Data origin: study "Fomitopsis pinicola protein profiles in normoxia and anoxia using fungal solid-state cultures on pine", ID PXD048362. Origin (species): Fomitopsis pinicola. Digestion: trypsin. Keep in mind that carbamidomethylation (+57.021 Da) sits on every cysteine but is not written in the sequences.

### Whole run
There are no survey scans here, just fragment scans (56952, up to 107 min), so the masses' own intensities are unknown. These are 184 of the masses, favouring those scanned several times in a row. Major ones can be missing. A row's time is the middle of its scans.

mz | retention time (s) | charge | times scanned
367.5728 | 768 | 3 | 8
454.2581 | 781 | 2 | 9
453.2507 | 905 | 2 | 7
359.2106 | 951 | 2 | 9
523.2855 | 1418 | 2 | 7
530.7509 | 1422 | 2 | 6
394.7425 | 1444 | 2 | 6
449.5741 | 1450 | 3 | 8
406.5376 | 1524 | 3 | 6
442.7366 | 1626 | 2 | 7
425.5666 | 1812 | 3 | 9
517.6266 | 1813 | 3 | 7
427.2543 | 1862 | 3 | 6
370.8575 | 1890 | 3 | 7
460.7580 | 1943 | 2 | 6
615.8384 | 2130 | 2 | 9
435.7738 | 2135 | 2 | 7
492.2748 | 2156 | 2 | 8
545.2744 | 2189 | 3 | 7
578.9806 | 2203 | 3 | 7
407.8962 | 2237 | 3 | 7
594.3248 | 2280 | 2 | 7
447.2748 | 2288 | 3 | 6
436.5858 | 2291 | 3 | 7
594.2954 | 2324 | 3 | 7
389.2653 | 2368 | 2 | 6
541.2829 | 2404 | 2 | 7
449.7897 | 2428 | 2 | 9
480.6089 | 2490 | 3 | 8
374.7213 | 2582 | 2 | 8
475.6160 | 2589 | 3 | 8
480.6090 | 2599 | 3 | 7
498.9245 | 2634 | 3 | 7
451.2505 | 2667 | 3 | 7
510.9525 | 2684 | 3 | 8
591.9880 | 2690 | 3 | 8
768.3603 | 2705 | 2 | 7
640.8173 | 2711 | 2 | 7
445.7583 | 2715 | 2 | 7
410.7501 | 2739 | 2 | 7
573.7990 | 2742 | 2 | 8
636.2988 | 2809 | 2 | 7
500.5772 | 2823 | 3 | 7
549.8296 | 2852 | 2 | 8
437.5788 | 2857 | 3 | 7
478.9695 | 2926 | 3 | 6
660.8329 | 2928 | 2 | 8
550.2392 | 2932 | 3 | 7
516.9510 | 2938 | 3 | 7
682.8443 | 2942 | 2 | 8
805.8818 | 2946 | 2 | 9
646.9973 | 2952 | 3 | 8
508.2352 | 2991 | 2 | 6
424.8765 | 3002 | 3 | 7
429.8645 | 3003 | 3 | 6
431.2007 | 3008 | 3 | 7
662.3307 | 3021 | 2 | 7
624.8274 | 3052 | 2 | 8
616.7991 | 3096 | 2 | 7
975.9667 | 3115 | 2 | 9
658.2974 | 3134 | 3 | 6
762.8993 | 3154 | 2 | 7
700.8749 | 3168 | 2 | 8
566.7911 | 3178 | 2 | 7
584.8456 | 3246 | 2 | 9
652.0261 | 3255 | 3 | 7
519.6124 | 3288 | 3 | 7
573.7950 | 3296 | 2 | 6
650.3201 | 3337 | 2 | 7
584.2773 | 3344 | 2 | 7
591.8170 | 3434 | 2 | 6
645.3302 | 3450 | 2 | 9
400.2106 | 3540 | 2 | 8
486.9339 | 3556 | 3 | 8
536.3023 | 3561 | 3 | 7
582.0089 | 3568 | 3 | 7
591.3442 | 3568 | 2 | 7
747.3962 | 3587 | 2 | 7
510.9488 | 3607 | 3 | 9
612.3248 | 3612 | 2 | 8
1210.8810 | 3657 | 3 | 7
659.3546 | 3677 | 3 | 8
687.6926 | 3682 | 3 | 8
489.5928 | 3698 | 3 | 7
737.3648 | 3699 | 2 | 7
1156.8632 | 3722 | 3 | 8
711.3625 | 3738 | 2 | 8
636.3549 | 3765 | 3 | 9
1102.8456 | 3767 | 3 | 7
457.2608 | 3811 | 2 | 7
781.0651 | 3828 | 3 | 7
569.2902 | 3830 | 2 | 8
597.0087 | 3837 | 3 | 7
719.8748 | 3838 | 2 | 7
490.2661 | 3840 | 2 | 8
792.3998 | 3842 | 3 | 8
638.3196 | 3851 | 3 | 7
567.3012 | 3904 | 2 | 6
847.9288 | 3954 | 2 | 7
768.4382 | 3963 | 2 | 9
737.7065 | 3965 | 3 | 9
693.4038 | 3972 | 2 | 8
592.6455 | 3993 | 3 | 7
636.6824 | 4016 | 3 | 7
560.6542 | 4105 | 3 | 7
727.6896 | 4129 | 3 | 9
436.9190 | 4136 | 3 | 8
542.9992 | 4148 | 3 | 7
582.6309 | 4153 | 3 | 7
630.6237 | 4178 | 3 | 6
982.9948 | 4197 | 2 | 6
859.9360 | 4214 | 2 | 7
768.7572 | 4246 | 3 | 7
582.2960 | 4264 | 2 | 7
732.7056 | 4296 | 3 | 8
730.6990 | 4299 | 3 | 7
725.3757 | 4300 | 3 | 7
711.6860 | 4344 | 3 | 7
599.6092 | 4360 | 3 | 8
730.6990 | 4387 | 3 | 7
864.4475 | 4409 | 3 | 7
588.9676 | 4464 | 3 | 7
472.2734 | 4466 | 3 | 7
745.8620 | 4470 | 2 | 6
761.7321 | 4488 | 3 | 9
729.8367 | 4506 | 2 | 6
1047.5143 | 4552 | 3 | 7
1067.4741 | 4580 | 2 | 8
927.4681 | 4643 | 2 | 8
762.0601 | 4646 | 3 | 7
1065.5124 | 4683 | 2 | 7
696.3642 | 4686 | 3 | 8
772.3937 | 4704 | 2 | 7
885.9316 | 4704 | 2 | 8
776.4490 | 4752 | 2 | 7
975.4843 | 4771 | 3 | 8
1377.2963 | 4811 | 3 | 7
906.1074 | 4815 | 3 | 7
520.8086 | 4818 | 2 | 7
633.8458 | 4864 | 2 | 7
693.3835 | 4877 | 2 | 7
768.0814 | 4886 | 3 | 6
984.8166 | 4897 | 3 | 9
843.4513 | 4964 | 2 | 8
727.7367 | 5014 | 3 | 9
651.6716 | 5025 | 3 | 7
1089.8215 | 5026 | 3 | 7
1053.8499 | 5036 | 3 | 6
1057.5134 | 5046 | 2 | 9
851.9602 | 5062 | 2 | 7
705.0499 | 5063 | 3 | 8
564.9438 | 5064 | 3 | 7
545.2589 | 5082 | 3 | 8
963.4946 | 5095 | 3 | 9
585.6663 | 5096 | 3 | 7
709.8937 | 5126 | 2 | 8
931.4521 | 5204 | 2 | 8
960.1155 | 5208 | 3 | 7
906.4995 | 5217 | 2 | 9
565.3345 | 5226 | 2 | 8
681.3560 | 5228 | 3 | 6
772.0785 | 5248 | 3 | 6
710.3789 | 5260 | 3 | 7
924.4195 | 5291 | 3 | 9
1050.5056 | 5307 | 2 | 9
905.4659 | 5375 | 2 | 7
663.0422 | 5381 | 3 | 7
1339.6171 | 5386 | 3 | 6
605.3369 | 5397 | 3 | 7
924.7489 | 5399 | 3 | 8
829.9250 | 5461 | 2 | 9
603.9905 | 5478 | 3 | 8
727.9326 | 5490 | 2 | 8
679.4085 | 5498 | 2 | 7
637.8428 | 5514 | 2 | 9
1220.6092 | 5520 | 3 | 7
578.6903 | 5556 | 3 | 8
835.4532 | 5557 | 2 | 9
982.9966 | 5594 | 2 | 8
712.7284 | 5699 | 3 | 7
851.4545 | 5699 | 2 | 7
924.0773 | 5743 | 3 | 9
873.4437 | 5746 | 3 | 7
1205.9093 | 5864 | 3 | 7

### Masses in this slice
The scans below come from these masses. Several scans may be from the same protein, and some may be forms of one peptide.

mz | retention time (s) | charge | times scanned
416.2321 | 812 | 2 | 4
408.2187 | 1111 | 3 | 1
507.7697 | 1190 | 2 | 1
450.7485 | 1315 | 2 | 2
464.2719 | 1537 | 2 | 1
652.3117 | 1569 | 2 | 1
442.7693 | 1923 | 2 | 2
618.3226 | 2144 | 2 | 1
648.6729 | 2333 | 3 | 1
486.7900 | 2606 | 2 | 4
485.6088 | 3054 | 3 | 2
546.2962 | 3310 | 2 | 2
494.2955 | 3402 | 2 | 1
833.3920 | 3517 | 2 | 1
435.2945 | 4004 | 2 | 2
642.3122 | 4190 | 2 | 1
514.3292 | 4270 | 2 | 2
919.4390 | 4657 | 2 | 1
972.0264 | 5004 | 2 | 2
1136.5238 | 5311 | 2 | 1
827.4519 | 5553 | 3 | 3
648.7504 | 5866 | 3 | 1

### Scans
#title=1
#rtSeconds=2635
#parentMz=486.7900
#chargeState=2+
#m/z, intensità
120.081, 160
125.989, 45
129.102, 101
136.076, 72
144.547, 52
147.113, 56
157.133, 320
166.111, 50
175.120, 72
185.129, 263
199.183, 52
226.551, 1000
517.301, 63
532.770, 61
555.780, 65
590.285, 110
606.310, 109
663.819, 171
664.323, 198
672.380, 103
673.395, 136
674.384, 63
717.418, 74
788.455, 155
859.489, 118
Interpretation: IAASLGDVVK
Confidence: 0.99
Source protein: Pentafunctional AROM polypeptide (FOMPIDRAFT_67286, S8DNY5, Fomitopsis schrenkii)
Assigned peaks:
ion	m/z
y1	147.11
y5	517.30
y7	717.42
y8	788.46
y9	859.49
b2	185.13
y1-H2O	129.10
a2	157.13

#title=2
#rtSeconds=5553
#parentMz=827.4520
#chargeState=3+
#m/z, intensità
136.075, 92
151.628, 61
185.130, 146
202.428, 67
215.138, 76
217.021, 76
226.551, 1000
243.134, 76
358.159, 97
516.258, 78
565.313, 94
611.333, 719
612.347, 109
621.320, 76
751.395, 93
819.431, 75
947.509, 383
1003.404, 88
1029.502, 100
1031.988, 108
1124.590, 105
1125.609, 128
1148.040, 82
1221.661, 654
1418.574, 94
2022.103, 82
Interpretation: IEDLTLGSFALVPPSETVSHLVR
Confidence: 0.60
Source protein: Uncharacterized protein (FOMPIDRAFT_1023142, S8EEI1, Fomitopsis schrenkii), if the peptide is right
Assigned peaks:
ion	m/z
y11	1221.66
y11++	611.33
b2	243.13
b3	358.16
a2	215.14

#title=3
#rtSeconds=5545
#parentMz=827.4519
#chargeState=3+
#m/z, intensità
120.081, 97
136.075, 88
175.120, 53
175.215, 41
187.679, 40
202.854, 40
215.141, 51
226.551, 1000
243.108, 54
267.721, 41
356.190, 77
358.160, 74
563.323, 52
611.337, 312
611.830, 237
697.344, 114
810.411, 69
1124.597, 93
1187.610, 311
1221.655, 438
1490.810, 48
Interpretation: IEDLTLGSFALVPPSETVSHLVR
Confidence: 0.60
Source protein: Uncharacterized protein (FOMPIDRAFT_1023142, S8EEI1, Fomitopsis schrenkii), if the peptide is right
Assigned peaks:
ion	m/z
y1	175.12
y10	1124.60
y11	1221.66
y11++	611.34
b3	358.16
a2	215.14
immonium F	120.08

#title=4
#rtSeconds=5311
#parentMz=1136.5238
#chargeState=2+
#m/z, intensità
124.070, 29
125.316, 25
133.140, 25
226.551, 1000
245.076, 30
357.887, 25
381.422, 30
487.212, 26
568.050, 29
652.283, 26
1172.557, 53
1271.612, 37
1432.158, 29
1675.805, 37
Interpretation: EIDEVNDWVYDTVNNGVYK
Confidence: 0.60
Source protein: GST C-terminal domain-containing protein (FOMPIDRAFT_1022961, S8EBU6, Fomitopsis schrenkii), if the peptide is right
Assigned peaks:
ion	m/z
y10	1172.56
y11	1271.61
b4	487.21

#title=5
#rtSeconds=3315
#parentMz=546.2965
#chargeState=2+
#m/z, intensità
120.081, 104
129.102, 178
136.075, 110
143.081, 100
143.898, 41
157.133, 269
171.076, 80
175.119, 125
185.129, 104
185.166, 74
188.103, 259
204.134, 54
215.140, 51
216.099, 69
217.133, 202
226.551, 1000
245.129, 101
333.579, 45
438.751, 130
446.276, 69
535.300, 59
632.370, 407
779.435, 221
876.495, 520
Interpretation: NTPFSVTLGR
Confidence: 0.99
Source protein: peptidylprolyl isomerase (FOMPIDRAFT_1027828, S8G2N4, Fomitopsis schrenkii)
Assigned peaks:
ion	m/z
y1	175.12
y4	446.28
y6	632.37
y7	779.44
y8	876.50
y8++	438.75
b2	216.10
a2	188.10
TL internal	215.14
PF-CO internal	217.13
PF internal	245.13
immonium F	120.08

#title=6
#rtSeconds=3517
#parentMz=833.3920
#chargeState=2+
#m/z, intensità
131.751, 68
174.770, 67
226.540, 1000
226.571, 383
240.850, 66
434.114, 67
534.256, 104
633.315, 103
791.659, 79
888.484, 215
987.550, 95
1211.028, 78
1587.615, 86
Interpretation: DSSGCTAVAALVTNDGK
Confidence: 0.90
Source protein: protein-serine/threonine phosphatase (FOMPIDRAFT_1021536, S8FVX8, Fomitopsis schrenkii)
Assigned peaks:
ion	m/z
y5	534.26
y6	633.32
y9	888.48
y10	987.55

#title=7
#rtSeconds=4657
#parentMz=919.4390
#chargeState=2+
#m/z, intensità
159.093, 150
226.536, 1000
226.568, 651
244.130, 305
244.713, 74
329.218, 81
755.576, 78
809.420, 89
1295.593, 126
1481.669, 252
Interpretation: TAAIWNENEFSALESR
Confidence: 0.90
Source protein: Pentafunctional AROM polypeptide (FOMPIDRAFT_67286, S8DNY5, Fomitopsis schrenkii)
Assigned peaks:
ion	m/z
y7	809.42
y11	1295.59
y12	1481.67
b3	244.13
immonium W	159.09

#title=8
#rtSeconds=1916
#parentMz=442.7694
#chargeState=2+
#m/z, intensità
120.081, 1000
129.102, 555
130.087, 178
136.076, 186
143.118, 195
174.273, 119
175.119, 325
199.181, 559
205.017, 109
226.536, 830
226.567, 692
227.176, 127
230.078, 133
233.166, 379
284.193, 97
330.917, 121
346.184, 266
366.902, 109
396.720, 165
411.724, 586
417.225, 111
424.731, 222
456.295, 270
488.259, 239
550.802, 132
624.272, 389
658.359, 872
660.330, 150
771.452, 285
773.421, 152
Interpretation: ILGIANQR
Confidence: 0.99
Source protein: Pentafunctional AROM polypeptide (FOMPIDRAFT_67286, S8DNY5, Fomitopsis schrenkii)
Assigned peaks:
ion	m/z
y1	175.12
y3	417.23
y4	488.26
y6	658.36
y7	771.45
b2	227.18
b3	284.19
a2	199.18

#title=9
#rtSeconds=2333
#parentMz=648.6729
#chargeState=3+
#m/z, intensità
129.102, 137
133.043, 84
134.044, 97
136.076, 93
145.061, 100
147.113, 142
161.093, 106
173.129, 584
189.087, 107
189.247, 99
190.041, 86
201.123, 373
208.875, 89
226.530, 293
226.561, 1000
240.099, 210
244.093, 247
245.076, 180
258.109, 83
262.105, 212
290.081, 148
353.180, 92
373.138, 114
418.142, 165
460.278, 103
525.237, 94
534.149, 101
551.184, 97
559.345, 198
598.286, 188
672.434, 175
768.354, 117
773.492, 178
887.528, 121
Interpretation: GSTTQHGVTSTNTLVDVVK
Confidence: 0.99
Source protein: Importin N-terminal domain-containing protein (FOMPIDRAFT_1025652, S8DQW8, Fomitopsis schrenkii)
Assigned peaks:
ion	m/z
y1	147.11
y3++	173.13
y4	460.28
y5	559.35
y6	672.43
y8	887.53
b2	145.06
b8	768.35
y1-H2O	129.10

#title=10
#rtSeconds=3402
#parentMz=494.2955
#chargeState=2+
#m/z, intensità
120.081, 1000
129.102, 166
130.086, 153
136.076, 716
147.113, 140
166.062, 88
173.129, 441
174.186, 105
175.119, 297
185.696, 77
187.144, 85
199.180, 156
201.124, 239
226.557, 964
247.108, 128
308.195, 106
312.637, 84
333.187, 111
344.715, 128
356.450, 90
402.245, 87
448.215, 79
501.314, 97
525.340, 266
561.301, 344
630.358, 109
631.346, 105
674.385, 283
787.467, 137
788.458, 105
Interpretation: SLIILDSAR
Confidence: 0.99
Source protein: AB hydrolase-1 domain-containing protein (FOMPIDRAFT_1046200, S8G1Y7, Fomitopsis schrenkii)
Assigned peaks:
ion	m/z
y1	175.12
y3	333.19
y4	448.22
y5	561.30
y6	674.39
y7	787.47
b2	201.12
a2	173.13

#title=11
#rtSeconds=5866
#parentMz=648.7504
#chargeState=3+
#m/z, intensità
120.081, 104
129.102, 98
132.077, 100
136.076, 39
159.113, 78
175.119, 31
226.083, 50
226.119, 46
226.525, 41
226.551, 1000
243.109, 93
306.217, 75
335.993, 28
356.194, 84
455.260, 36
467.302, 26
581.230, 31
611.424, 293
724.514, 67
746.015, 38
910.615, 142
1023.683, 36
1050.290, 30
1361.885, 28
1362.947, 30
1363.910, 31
Interpretation: NQLVKPQLLSVLPLLLR
Confidence: 0.99
Source protein: Importin N-terminal domain-containing protein (FOMPIDRAFT_1025652, S8DQW8, Fomitopsis schrenkii)
Assigned peaks:
ion	m/z
y1	175.12
y5	611.42
y5++	306.22
y6	724.51
y8	910.62
y9	1023.68
y12	1361.89
b2	243.11
b3	356.19
b4	455.26
b2-NH3	226.08

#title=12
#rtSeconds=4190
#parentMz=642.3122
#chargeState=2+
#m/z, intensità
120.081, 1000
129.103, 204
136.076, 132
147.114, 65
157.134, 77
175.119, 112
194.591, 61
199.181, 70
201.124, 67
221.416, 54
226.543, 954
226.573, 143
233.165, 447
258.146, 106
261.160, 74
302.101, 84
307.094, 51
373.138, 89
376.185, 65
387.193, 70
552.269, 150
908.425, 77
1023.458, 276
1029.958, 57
Interpretation: FLDADAVFEEK
Confidence: 0.90
Source protein: Pentafunctional AROM polypeptide (FOMPIDRAFT_67286, S8DNY5, Fomitopsis schrenkii)
Assigned peaks:
ion	m/z
y1	147.11
y4	552.27
y8	908.43
y9	1023.46
b2	261.16
b3	376.19
y1-H2O	129.10
y2-H2O	258.15
y3-H2O	387.19
a2	233.17
DADA internal	373.14
immonium F	120.08

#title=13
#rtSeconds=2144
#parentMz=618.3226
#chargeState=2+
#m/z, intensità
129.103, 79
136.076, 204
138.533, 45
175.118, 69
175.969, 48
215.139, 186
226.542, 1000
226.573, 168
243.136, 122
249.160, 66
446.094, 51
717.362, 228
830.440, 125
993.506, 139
Interpretation: EIYLGNAGTAAR
Confidence: 0.90
Source protein: Pentafunctional AROM polypeptide (FOMPIDRAFT_67286, S8DNY5, Fomitopsis schrenkii)
Assigned peaks:
ion	m/z
y1	175.12
y8	717.36
y9	830.44
y10	993.51
b2	243.14
a2	215.14
immonium Y	136.08

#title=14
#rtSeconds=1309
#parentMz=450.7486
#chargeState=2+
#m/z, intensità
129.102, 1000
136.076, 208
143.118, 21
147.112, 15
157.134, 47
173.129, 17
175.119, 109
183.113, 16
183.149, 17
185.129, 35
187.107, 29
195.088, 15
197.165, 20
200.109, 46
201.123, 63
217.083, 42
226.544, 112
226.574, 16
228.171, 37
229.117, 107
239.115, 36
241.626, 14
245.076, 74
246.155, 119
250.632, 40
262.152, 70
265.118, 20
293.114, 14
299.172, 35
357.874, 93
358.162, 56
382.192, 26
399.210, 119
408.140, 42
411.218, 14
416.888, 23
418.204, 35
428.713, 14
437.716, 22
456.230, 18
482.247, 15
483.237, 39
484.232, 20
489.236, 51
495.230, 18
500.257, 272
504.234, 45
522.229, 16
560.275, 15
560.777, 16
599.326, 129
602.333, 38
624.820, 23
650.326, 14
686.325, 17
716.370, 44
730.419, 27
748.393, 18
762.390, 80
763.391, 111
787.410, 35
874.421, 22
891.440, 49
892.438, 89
Interpretation: LANLAGDAR
Confidence: 0.90
Source protein: Uncharacterized protein (FOMPIDRAFT_1023142, S8EEI1, Fomitopsis schrenkii)
Assigned peaks:
ion	m/z
y1	175.12
y2	246.16
y4	418.20
y5	489.24
y6	602.33
y7	716.37
y8	787.41
b2	185.13
b3	299.17
a2	157.13
Probable co-eluting peptide: VKIDEYVTHSR, 3+, precursor 449.57. Ions: b2 228.17, y2 262.15, y3 399.21, y4 500.26, y5 599.33, b6 748.39, y6 762.39, y7 891.44

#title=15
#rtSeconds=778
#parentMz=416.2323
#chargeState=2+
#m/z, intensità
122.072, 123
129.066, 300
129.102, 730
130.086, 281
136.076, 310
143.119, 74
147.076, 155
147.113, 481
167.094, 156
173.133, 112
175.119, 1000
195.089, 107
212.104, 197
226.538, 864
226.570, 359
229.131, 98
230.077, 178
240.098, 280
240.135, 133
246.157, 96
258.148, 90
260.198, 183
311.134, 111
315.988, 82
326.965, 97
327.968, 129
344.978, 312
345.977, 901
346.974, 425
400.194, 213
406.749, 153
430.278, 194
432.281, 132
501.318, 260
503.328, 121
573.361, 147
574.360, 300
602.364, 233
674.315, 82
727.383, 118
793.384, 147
Interpretation: no reliable match

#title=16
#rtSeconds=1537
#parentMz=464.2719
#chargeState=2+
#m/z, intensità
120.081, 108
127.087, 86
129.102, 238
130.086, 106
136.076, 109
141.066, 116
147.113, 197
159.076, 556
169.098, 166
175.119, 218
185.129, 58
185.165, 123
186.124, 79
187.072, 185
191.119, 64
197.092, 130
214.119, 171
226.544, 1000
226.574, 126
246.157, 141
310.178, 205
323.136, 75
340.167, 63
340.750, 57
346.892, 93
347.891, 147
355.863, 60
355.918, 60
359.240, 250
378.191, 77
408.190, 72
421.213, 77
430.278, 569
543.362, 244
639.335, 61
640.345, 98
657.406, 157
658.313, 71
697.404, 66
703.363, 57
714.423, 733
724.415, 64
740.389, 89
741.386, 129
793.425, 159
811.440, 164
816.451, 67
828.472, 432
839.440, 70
Interpretation: VNGNLALAR
Confidence: 0.99
Source protein: protein-serine/threonine phosphatase (FOMPIDRAFT_1021536, S8FVX8, Fomitopsis schrenkii)
Assigned peaks:
ion	m/z
y1	175.12
y2	246.16
y3	359.24
y4	430.28
y5	543.36
y6	657.41
y7	714.42
y8	828.47
b2	214.12
y7-NH3	697.40
y8-NH3	811.44
b2-NH3	197.09
a2	186.12

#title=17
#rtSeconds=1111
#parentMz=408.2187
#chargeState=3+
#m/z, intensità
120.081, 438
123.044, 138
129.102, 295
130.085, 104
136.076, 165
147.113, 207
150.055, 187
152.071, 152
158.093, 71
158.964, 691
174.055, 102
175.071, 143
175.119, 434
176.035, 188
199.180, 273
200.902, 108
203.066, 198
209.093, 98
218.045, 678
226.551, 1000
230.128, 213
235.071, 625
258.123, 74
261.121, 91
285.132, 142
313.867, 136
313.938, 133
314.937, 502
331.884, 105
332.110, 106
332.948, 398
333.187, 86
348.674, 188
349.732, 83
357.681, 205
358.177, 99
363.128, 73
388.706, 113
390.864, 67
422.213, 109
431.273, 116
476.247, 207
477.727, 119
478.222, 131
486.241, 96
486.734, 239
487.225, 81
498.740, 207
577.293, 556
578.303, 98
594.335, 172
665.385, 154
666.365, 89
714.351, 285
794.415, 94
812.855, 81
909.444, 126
Interpretation: LISDEAYQRK
Confidence: 0.99
Source protein: protein-serine/threonine phosphatase (FOMPIDRAFT_1021536, S8FVX8, Fomitopsis schrenkii)
Assigned peaks:
ion	m/z
y1	147.11
y3	431.27
y4	594.34
y5++	333.19
y6	794.42
y7	909.44
y8++	498.74
y1-H2O	129.10
y1-NH3	130.09
y6-H2O++	388.71
a2	199.18
immonium Y	136.08

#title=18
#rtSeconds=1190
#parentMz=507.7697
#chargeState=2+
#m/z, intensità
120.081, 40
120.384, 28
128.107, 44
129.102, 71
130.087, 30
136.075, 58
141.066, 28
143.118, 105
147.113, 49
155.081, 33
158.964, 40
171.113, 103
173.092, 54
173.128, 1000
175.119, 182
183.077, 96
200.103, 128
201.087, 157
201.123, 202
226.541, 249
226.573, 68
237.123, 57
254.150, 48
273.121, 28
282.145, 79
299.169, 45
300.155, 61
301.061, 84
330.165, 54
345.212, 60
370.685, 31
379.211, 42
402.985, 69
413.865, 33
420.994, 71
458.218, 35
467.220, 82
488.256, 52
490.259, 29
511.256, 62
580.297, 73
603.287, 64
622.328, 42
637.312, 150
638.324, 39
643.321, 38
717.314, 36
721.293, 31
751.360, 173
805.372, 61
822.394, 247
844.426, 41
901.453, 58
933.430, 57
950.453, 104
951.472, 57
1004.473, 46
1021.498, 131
Interpretation: IGAGLDNQAR
Confidence: 0.99
Source protein: Glycosyltransferase family 32 protein (FOMPIDRAFT_74186, S8EKZ3, Fomitopsis schrenkii)
Assigned peaks:
ion	m/z
y1	175.12
y4	488.26
y5	603.29
y8	844.43
y9	901.45
b2	171.11
b4	299.17
b8-H2O	751.36
a2	143.12

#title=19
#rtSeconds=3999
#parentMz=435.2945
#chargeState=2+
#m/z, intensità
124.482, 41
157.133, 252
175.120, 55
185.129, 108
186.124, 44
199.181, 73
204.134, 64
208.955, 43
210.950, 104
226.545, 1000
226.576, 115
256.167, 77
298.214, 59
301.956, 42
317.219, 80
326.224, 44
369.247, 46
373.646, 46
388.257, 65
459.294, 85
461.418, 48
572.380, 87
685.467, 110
Interpretation: ALLLAALGK
Confidence: 0.99
Source protein: Pentafunctional AROM polypeptide (FOMPIDRAFT_67286, S8DNY5, Fomitopsis schrenkii)
Assigned peaks:
ion	m/z
y2	204.13
y3	317.22
y4	388.26
y5	459.29
y6	572.38
y7	685.47
b2	185.13
b3	298.21
y2-H2O	186.12
a2	157.13
LAA internal	256.17

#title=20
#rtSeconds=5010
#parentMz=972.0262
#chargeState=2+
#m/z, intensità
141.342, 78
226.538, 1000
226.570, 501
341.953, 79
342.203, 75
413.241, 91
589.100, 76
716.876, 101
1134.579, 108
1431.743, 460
Interpretation: LDLAVPSLGGAGVSTDTLTR
Confidence: 0.60
Source protein: Importin N-terminal domain-containing protein (FOMPIDRAFT_1025652, S8DQW8, Fomitopsis schrenkii), if the peptide is right
Assigned peaks:
ion	m/z
y12	1134.58
y15	1431.74
b3	342.20
b4	413.24

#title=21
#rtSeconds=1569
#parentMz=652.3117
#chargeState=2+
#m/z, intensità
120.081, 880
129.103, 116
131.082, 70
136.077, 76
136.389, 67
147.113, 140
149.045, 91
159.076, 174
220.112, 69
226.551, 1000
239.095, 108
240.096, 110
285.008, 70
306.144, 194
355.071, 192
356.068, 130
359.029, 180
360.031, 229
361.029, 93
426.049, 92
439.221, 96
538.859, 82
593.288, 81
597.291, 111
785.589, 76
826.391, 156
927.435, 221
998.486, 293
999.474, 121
Interpretation: TGFATTQSAYEK
Confidence: 0.99
Source protein: GST C-terminal domain-containing protein (FOMPIDRAFT_1022961, S8EBU6, Fomitopsis schrenkii)
Assigned peaks:
ion	m/z
y1	147.11
y3	439.22
y5	597.29
y7	826.39
y8	927.44
y9	998.49
b2	159.08
b3	306.14
y1-H2O	129.10
a2	131.08
immonium F	120.08
immonium Y	136.08

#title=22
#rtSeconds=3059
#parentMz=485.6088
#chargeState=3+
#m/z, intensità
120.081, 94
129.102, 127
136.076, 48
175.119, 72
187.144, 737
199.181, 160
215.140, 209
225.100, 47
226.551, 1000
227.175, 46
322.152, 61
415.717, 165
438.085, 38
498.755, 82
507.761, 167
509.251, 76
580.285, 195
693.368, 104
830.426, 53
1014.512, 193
Interpretation: TLIIPSHLAYGNR
Confidence: 0.99
Source protein: peptidylprolyl isomerase (FOMPIDRAFT_1027828, S8G2N4, Fomitopsis schrenkii)
Assigned peaks:
ion	m/z
y1	175.12
y4	509.25
y5	580.29
y6	693.37
y7	830.43
y7++	415.72
y9	1014.51
y9++	507.76
b2	215.14
y9-H2O++	498.76
a2	187.14
LI-CO internal	199.18
SH internal	225.10
LI internal	227.18
PSH internal	322.15
immonium Y	136.08

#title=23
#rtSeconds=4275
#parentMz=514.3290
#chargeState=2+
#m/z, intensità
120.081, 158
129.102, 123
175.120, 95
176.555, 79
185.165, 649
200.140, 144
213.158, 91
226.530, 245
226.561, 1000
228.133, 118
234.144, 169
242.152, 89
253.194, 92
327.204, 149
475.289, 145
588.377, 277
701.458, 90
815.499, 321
Interpretation: LVNILGAISK
Confidence: 0.99
Source protein: Importin N-terminal domain-containing protein (FOMPIDRAFT_1025652, S8DQW8, Fomitopsis schrenkii)
Assigned peaks:
ion	m/z
y2	234.14
y5	475.29
y6	588.38
y7	701.46
y8	815.50
b2	213.16
b3	327.20
y1-H2O	129.10
a2	185.17
NI-CO internal	200.14
NI internal	228.13
LGA internal	242.15

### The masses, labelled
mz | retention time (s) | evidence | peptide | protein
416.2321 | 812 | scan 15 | unknown | -
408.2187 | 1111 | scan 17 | LISDEAYQRK | protein-serine/threonine phosphatase (S8FVX8)
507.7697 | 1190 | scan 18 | IGAGLDNQAR | Glycosyltransferase family 32 protein (S8EKZ3)
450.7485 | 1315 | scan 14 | LANLAGDAR | Uncharacterized protein (S8EEI1)
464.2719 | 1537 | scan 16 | VNGNLALAR | protein-serine/threonine phosphatase (S8FVX8)
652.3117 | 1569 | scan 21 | TGFATTQSAYEK | GST C-terminal domain-containing protein (S8EBU6)
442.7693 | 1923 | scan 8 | ILGIANQR | Pentafunctional AROM polypeptide (S8DNY5)
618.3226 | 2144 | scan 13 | EIYLGNAGTAAR | Pentafunctional AROM polypeptide (S8DNY5)
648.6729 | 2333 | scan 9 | GSTTQHGVTSTNTLVDVVK | Importin N-terminal domain-containing protein (S8DQW8)
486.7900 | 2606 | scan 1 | IAASLGDVVK | Pentafunctional AROM polypeptide (S8DNY5)
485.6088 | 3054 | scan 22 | TLIIPSHLAYGNR | peptidylprolyl isomerase (S8G2N4)
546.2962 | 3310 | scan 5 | NTPFSVTLGR | peptidylprolyl isomerase (S8G2N4)
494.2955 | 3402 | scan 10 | SLIILDSAR | AB hydrolase-1 domain-containing protein (S8G1Y7)
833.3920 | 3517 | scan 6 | DSSGCTAVAALVTNDGK | protein-serine/threonine phosphatase (S8FVX8)
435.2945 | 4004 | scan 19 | ALLLAALGK | Pentafunctional AROM polypeptide (S8DNY5)
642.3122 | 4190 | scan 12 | FLDADAVFEEK | Pentafunctional AROM polypeptide (S8DNY5)
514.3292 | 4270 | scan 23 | LVNILGAISK | Importin N-terminal domain-containing protein (S8DQW8)
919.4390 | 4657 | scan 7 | TAAIWNENEFSALESR | Pentafunctional AROM polypeptide (S8DNY5)
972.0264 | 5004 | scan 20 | LDLAVPSLGGAGVSTDTLTR (uncertain) | Importin N-terminal domain-containing protein (S8DQW8), if the peptide is right
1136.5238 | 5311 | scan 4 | EIDEVNDWVYDTVNNGVYK (uncertain) | GST C-terminal domain-containing protein (S8EBU6), if the peptide is right
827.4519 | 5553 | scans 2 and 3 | IEDLTLGSFALVPPSETVSHLVR (uncertain) | Uncharacterized protein (S8EEI1), if the peptide is right
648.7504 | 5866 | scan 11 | NQLVKPQLLSVLPLLLR | Importin N-terminal domain-containing protein (S8DQW8)

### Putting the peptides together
- Scans 1, 7, 8, 12, 13 and 19: 6 peptides of Pentafunctional AROM polypeptide (FOMPIDRAFT_67286, S8DNY5, Fomitopsis schrenkii). These scans cover residues 195-210, 422-430, 485-496, 760-767, 911-921 and 1239-1248 of its 1619 residues.
- Scans 5 and 22: 2 peptides of peptidylprolyl isomerase (FOMPIDRAFT_1027828, S8G2N4, Fomitopsis schrenkii). These scans cover residues 72-81 and 102-114 of its 144 residues.
- Scans 6, 16 and 17: 3 peptides of protein-serine/threonine phosphatase (FOMPIDRAFT_1021536, S8FVX8, Fomitopsis schrenkii). These scans cover residues 80-89, 115-131 and 180-188 of its 525 residues.
- Scans 9, 11 and 23: 3 peptides of Importin N-terminal domain-containing protein (FOMPIDRAFT_1025652, S8DQW8, Fomitopsis schrenkii). These scans cover residues 451-469, 503-519 and 611-620 of its 989 residues. Scan 20 may belong here too.